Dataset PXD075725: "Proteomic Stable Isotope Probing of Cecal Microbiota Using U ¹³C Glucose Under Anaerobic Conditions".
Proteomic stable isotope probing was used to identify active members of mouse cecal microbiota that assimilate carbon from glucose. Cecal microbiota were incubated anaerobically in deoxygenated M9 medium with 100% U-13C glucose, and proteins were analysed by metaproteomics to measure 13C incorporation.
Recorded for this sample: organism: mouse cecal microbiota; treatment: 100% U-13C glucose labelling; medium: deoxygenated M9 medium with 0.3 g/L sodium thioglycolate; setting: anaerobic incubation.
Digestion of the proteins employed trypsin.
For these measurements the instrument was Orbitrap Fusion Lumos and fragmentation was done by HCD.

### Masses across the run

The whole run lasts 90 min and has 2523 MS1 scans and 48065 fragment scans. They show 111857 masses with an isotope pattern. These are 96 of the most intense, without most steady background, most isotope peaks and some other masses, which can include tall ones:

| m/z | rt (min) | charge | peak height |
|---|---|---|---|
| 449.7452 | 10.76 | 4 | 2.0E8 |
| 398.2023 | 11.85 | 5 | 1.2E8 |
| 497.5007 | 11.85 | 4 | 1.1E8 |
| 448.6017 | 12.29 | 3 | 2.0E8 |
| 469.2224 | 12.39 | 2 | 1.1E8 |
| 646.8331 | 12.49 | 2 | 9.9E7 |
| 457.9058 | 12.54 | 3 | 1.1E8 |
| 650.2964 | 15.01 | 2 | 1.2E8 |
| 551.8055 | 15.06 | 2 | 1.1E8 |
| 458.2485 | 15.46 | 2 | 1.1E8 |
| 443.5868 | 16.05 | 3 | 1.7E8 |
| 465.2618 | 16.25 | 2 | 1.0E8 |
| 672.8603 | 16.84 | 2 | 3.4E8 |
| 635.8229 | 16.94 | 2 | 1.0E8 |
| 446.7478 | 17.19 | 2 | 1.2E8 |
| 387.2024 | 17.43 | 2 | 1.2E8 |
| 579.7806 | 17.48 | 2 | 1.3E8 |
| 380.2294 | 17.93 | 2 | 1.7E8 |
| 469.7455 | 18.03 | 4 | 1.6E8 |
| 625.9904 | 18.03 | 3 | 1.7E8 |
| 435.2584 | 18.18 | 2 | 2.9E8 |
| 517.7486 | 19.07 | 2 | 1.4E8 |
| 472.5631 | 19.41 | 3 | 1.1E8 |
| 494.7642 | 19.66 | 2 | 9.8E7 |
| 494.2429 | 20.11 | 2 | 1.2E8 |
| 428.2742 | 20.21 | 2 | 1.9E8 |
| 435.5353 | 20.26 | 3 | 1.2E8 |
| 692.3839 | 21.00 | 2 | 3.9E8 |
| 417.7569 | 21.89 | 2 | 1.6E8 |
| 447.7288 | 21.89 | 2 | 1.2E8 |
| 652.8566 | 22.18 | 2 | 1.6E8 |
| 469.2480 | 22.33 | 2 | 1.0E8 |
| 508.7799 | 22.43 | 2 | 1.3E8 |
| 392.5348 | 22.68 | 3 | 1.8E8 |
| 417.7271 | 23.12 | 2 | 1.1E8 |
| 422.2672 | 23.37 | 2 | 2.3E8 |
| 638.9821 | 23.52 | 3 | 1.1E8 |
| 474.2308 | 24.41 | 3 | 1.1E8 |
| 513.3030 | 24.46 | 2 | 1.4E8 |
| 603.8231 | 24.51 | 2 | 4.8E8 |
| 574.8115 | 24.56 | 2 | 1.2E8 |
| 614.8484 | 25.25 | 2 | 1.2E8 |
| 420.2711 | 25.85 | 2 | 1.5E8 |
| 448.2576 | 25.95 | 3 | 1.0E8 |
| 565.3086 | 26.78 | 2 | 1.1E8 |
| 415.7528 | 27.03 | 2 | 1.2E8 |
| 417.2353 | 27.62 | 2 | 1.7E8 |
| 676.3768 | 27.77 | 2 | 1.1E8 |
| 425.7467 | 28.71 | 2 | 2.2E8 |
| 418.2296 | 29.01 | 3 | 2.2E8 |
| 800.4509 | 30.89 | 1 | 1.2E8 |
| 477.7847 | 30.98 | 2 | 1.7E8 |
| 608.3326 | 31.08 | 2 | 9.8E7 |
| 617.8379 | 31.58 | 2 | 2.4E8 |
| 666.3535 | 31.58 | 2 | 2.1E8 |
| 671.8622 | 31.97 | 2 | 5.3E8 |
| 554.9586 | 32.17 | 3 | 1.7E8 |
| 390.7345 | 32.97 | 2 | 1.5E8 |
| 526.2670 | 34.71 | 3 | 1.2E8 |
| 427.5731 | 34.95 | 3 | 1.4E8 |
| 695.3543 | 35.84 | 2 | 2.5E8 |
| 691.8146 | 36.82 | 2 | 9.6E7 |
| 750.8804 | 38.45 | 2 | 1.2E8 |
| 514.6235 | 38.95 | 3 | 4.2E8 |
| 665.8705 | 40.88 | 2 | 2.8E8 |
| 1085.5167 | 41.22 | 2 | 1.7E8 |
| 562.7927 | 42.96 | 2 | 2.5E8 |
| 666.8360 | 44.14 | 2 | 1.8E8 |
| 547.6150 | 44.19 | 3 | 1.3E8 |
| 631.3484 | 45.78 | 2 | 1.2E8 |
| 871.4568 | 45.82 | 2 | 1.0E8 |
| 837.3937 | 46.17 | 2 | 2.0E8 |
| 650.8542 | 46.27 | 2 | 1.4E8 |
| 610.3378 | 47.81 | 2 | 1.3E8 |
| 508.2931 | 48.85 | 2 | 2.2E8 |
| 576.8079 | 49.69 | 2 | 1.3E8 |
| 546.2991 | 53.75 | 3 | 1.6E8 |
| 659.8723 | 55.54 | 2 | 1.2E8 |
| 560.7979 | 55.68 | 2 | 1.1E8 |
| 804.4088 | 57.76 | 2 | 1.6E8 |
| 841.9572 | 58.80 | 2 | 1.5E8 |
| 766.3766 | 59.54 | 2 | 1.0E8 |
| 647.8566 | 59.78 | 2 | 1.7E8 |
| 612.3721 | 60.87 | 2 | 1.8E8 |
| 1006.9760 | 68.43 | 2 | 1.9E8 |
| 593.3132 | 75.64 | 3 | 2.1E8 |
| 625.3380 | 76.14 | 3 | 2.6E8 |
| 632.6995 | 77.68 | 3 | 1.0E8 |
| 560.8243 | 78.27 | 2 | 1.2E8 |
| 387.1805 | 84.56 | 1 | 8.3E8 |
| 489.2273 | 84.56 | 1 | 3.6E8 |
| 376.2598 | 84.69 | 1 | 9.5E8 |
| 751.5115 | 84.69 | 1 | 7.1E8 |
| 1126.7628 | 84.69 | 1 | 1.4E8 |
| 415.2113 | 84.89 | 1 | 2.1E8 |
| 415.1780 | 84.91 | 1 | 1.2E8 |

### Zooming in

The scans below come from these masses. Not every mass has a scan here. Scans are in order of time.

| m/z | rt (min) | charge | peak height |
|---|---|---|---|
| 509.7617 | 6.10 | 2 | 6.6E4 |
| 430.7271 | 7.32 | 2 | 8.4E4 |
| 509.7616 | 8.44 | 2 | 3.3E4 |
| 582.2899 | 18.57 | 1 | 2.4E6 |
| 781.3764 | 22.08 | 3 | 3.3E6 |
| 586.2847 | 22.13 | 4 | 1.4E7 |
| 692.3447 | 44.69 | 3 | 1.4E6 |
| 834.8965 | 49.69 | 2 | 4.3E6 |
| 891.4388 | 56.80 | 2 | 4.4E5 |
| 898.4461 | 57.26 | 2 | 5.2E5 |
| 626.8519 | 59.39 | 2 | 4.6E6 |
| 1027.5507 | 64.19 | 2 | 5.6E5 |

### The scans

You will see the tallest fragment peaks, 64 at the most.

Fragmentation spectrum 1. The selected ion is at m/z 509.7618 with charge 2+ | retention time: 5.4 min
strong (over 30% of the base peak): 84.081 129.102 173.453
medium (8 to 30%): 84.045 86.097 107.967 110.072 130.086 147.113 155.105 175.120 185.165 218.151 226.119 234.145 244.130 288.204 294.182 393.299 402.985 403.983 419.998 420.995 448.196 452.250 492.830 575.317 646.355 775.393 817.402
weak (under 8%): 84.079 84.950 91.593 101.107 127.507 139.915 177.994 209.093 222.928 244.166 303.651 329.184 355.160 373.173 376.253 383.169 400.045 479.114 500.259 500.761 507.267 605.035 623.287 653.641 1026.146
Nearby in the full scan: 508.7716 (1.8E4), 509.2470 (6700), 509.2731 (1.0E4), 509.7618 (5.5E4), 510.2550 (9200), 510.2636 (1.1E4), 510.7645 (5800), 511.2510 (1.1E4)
Fragment matches:
mz,ion
147.113,y1
218.151,y2
575.317,y6
646.355,y7
775.393,y8
452.250,y9²⁺
244.130,b2
373.173,b3
129.102,y1-H2O
130.086,y1-NH3
329.184,y3-NH3
226.119,b2-H2O
355.160,b3-H2O
500.761,precursor-H2O²⁺
84.045,immonium E-H2O
84.081,immonium K-NH3
101.107,immonium K
Interpretation: DKEASAAQAK
Confidence: probable, 95%
Other candidates: none in contention

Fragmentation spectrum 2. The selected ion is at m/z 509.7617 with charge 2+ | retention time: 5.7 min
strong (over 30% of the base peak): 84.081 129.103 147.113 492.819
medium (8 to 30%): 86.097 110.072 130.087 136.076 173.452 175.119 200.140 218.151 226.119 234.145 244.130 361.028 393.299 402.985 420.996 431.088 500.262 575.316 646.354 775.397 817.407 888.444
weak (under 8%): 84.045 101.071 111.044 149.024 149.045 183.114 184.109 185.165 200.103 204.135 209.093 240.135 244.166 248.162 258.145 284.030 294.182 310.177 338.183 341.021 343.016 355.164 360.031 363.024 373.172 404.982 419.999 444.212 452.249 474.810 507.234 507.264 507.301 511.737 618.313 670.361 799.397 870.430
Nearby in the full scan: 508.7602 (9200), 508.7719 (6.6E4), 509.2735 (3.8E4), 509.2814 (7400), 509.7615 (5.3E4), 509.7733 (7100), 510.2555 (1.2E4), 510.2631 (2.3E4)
Same precursor as scan 1 and at about the same time. The peaks in common include scan 1's b2, b3, y1, y2, y6, y7, y8 and y9²⁺.
Fragment matches:
mz,ion
147.113,y1
218.151,y2
575.316,y6
646.354,y7
775.397,y8
452.249,y9²⁺
244.130,b2
373.172,b3
444.212,b4
129.103,y1-H2O
130.087,y1-NH3
200.140,y2-H2O
226.119,b2-H2O
355.164,b3-H2O
84.045,immonium E-H2O
84.081,immonium K-NH3
101.071,immonium Q
Interpretation: DKEASAAQAK
Confidence: probable, 95%
Other candidates: none in contention

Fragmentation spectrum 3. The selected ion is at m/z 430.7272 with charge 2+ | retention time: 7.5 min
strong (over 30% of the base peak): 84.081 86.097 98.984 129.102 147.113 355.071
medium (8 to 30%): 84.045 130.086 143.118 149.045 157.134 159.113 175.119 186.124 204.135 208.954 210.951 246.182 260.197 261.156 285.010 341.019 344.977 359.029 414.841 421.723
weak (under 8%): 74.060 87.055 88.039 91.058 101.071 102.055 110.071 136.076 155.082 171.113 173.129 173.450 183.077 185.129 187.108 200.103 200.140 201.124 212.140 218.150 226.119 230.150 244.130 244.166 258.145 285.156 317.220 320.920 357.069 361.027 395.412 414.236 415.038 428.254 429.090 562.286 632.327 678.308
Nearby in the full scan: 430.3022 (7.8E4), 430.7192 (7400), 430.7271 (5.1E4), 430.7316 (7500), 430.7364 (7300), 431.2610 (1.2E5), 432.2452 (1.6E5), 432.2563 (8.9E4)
Fragment matches:
mz,ion
147.113,y1
562.286,y5
200.103,b2
129.102,y1-H2O
130.086,y1-NH3
258.145,y2-H2O
183.077,b2-NH3
101.071,a1
421.723,precursor-H2O²⁺
74.060,immonium T
84.045,immonium E-H2O
84.081,immonium K-NH3
87.055,immonium N
102.055,immonium E
Interpretation: QAVTNAEK
Confidence: unlikely, 35%
Other candidates: none in contention

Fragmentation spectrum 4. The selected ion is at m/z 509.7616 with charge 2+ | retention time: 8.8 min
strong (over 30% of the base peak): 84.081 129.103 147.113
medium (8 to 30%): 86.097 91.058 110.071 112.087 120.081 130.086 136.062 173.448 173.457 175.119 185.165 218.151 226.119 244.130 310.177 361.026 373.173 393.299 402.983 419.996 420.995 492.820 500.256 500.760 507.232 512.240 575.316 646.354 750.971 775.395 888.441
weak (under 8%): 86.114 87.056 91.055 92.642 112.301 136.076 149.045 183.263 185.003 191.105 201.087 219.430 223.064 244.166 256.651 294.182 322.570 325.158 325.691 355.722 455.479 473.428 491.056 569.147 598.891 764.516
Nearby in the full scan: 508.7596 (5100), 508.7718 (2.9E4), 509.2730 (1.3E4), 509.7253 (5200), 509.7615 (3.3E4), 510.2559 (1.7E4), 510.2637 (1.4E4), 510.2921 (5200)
The same precursor as scan 2, but 3 min later. The peaks in common include scan 2's b2, b3, y1, y2, y6, y7 and y8.
Fragment matches:
mz,ion
147.113,y1
218.151,y2
575.316,y6
646.354,y7
775.395,y8
244.130,b2
373.173,b3
129.103,y1-H2O
130.086,y1-NH3
226.119,b2-H2O
500.760,precursor-H2O²⁺
84.081,immonium K-NH3
Interpretation: DKEASAAQAK
Confidence: probable, 85%
Other candidates: none in contention

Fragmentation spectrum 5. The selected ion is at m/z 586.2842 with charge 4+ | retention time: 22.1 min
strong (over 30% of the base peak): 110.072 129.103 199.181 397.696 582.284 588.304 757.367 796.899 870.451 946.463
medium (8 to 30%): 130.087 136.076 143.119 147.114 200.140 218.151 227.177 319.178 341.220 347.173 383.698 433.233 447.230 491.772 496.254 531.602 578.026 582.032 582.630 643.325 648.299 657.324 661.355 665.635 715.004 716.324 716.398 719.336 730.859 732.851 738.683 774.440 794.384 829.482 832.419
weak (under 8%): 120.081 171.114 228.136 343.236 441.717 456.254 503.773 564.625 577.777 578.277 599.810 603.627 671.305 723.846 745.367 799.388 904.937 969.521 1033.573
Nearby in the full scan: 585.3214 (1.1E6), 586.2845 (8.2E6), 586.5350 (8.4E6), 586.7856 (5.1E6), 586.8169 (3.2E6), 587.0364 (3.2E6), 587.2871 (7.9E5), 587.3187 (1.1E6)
Fragment matches:
mz,ion
147.114,y1
218.151,y2
661.355,y6
774.440,y7
456.254,y8²⁺
491.772,y9²⁺
599.810,y11²⁺
657.324,y12²⁺
730.859,y13²⁺
799.388,y14²⁺
904.937,y16²⁺
603.627,y16³⁺
715.004,y19³⁺
738.683,y20³⁺
200.140,b2
745.367,b7
441.717,b8²⁺
716.324,b13²⁺
671.305,b18³⁺
129.103,y1-H2O
130.087,y1-NH3
582.032,precursor-NH3⁴⁺
110.072,immonium H
120.081,immonium F
136.076,immonium Y
582.284,precursor-NH3⁴⁺ iso1
Interpretation: KAGYNPNHFDSEAHIESNLAK
Confidence: confident, 99%
Other candidates: none in contention
Probable co-eluting peptide: IINLATEQDR (2+), giving b2 227.177, b3 341.220, y5 648.299, y6 719.336, y7 832.419, y8 946.463

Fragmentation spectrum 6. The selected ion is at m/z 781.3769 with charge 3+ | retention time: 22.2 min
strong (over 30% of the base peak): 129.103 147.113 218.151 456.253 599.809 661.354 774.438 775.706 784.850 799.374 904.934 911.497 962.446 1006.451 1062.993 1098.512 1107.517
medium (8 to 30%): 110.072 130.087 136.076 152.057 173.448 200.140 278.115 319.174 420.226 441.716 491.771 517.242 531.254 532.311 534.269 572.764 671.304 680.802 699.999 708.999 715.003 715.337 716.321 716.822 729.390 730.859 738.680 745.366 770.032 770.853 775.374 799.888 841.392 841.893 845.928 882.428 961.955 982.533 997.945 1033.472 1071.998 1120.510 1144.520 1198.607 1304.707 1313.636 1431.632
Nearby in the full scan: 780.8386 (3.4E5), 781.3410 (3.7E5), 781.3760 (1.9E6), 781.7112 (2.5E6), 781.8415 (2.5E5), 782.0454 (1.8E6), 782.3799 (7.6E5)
Same neutral mass as scan 5, in a different charge state and at about the same time. Shared peaks include that scan's y7, y8²⁺, y9²⁺, y11²⁺, y13²⁺, y16²⁺, y19³⁺ and y20³⁺.
Fragment matches:
mz,ion
147.113,y1
218.151,y2
532.311,y5
661.354,y6
774.438,y7
911.497,y8
456.253,y8²⁺
982.533,y9
491.771,y9²⁺
1198.607,y11
599.809,y11²⁺
1313.636,y12
730.859,y13²⁺
904.934,y16²⁺
961.955,y17²⁺
1071.998,y19²⁺
715.003,y19³⁺
1107.517,y20²⁺
738.680,y20³⁺
200.140,b2
420.226,b4
534.269,b5
745.366,b7
882.428,b8
441.716,b8²⁺
1144.520,b10
572.764,b10²⁺
680.802,b12²⁺
1431.632,b13
716.321,b13²⁺
784.850,b14²⁺
841.392,b15²⁺
1006.451,b18²⁺
1062.993,b19²⁺
1098.512,b20²⁺
129.103,y1-H2O
130.087,y1-NH3
517.242,b5-NH3
997.945,b18-NH3²⁺
775.374,precursor-H2O³⁺
775.706,precursor-NH3³⁺
278.115,int YN
110.072,immonium H
136.076,immonium Y
715.337,y19³⁺ iso1
716.822,b13²⁺ iso1
841.893,b15²⁺ iso1
Interpretation: KAGYNPNHFDSEAHIESNLAK
Confidence: confident, 99%
Other candidates: none in contention

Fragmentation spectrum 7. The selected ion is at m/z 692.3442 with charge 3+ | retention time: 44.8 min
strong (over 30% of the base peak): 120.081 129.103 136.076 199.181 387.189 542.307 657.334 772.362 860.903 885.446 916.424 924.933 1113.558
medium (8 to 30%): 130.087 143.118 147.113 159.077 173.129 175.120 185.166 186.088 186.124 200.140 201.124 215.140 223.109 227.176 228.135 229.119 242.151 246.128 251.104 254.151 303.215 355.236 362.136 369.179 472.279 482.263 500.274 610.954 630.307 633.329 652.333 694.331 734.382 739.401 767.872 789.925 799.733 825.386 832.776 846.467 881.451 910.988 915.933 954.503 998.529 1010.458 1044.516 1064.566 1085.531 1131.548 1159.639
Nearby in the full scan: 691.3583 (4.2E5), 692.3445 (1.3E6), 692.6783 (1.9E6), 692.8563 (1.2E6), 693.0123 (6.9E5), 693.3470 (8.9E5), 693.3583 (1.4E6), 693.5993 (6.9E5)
Fragment matches:
mz,ion
175.120,y1
303.215,y2
633.329,y5
734.382,y6
881.451,y7
1044.516,y8
1131.548,y9
630.307,y10²⁺
694.331,y11²⁺
767.872,y12²⁺
825.386,y13²⁺
860.903,y14²⁺
924.933,y15²⁺
227.176,b2
355.236,b3
915.933,y15-H2O²⁺
916.424,y15-NH3²⁺
199.181,a2
120.081,immonium F
136.076,immonium Y
Interpretation: LLQADFQQSYFTQSDKR
Confidence: confident, 99%
Other candidates: none in contention
Probable co-eluting peptide: GTIDLLDDPAQAR (2+), giving b2 159.077, b4 387.189, b5 500.274, y5 542.307, y6 657.334, y7 772.362, y8 885.446, y9 998.529, y10 1113.558

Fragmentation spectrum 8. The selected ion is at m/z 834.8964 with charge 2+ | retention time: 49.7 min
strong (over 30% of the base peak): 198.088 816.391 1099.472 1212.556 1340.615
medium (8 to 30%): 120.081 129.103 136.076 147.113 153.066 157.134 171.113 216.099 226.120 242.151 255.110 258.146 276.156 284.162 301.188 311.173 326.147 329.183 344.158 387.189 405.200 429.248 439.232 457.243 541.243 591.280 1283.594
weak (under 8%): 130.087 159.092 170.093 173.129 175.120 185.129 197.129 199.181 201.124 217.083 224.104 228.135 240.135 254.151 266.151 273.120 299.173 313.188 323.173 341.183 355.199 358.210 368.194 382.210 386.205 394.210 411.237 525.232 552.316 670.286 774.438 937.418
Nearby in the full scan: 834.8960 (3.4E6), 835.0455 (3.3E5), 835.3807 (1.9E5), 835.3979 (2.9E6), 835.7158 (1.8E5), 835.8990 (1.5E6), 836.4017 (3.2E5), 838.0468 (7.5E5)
Fragment matches:
mz,ion
147.113,y1
276.156,y2
405.200,y3
1212.556,y11
1283.594,y12
258.146,b2
386.205,b3
457.243,b4
129.103,y1-H2O
130.087,y1-NH3
387.189,y3-H2O
240.135,b2-H2O
368.194,b3-H2O
439.232,b4-H2O
358.210,a3
429.248,a4
120.081,immonium F
136.076,immonium Y
Interpretation: EKQAPTGFYNAGEEK
Confidence: probable, 90%
Other candidates: none in contention

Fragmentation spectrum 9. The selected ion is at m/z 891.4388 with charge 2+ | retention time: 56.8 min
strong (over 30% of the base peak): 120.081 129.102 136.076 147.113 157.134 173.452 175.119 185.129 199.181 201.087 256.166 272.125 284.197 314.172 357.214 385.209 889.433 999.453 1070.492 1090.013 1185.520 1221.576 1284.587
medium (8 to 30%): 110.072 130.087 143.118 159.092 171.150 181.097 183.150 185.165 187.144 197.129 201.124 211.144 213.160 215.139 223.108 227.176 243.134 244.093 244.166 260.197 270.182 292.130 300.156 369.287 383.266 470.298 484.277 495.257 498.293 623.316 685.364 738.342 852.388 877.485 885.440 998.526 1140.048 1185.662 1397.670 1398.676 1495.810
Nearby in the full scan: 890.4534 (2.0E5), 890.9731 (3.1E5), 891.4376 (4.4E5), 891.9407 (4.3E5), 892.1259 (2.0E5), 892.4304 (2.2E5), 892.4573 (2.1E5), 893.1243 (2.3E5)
Fragment matches:
mz,ion
147.113,y1
495.257,y5
623.316,y6
738.342,y7
852.388,y8
999.453,y9
1070.492,y10
1185.520,y11
1284.587,y12
1397.670,y13
185.129,b2
256.166,b3
385.209,b4
498.293,b5
129.102,y1-H2O
130.087,y1-NH3
157.134,a2
357.214,a4
470.298,a5
185.165,int IV-CO
201.087,int AE
213.160,int IV
215.139,int EI-CO
243.134,int EI
244.093,int DQ
272.125,int AAE
292.130,int GAY
314.172,int AEI
120.081,immonium F
136.076,immonium Y
1398.676,y13 iso1
Interpretation: LAAEIVDAFNDQGGAYK
Confidence: confident, 99%
Other candidates: none in contention

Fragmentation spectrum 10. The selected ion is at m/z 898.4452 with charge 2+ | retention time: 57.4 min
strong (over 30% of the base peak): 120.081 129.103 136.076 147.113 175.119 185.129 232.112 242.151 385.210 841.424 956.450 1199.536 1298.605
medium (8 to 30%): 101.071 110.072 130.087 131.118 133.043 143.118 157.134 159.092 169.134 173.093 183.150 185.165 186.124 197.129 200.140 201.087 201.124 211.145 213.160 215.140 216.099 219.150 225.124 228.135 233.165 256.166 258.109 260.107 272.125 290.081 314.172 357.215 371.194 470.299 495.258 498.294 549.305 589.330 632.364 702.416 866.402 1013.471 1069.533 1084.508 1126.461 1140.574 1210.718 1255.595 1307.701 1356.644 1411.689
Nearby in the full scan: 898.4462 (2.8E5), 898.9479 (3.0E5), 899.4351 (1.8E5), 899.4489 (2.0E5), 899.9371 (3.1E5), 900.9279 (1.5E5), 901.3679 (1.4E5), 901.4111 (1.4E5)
Fragment matches: none made
Interpretation: unknown

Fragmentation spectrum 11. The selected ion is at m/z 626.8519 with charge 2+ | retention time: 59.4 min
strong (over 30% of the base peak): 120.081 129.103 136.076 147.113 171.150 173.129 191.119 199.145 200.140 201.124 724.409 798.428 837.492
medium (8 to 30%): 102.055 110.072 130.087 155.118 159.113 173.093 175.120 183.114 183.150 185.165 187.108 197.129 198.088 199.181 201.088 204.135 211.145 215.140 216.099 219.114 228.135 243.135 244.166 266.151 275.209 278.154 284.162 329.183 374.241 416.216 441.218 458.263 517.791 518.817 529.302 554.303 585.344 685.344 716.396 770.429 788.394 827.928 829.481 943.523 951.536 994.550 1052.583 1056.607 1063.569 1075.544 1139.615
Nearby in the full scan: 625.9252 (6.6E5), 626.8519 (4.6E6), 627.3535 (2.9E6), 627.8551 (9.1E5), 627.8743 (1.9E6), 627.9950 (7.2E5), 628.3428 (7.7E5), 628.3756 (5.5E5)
Fragment matches:
mz,ion
147.113,y1
278.154,y2
441.218,y3
554.303,y4
724.409,y6
837.492,y7
951.536,y8
1052.583,y9
1139.615,y10
201.124,b2
416.216,b4
529.302,b5
129.103,y1-H2O
130.087,y1-NH3
517.791,y9-H2O²⁺
183.114,b2-H2O
284.162,b3-H2O
173.129,a2
329.183,int TNL
136.076,immonium Y
Interpretation: LSTNLVALYMK
Confidence: confident, 99%
Other candidates: none in contention

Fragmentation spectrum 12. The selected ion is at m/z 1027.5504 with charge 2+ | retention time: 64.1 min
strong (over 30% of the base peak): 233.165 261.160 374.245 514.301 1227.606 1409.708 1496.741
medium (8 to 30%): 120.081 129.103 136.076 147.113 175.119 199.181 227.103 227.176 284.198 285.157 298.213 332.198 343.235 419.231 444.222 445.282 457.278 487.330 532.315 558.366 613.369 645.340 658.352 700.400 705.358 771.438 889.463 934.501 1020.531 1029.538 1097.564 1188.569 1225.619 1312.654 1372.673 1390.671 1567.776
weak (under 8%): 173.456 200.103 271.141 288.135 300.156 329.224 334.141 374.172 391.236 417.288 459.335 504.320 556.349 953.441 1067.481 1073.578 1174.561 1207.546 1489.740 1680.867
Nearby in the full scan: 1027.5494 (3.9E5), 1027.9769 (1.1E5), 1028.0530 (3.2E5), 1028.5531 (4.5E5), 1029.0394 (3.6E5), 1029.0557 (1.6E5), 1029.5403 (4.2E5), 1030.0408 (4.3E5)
Fragment matches:
mz,ion
147.113,y1
343.235,y3
457.278,y4
556.349,y5
613.369,y6
700.400,y7
771.438,y8
934.501,y9
1097.564,y10
1225.619,y12
1312.654,y13
1409.708,y14
705.358,y14²⁺
1496.741,y15
1567.776,y16
1680.867,y17
261.160,b2
374.245,b3
487.330,b4
558.366,b5
129.103,y1-H2O
233.165,a2
459.335,a4
199.181,int II-CO
227.176,int II
271.141,int GVN
298.213,int IIA
120.081,immonium F
136.076,immonium Y
Interpretation: FIIIASPSGAYYASGVNPVK
Confidence: confident, 99%
Other candidates: none in contention

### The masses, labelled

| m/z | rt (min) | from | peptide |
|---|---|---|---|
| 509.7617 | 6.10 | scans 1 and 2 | DKEASAAQAK |
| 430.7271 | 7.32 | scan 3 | QAVTNAEK (only a guess) |
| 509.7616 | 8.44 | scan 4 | DKEASAAQAK |
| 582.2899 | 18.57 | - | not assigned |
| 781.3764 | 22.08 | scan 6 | KAGYNPNHFDSEAHIESNLAK |
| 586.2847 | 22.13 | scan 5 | KAGYNPNHFDSEAHIESNLAK |
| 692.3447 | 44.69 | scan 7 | LLQADFQQSYFTQSDKR |
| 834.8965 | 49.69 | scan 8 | EKQAPTGFYNAGEEK |
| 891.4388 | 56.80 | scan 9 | LAAEIVDAFNDQGGAYK |
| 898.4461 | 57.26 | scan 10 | not assigned |
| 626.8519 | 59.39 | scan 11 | LSTNLVALYMK |
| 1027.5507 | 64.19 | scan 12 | FIIIASPSGAYYASGVNPVK |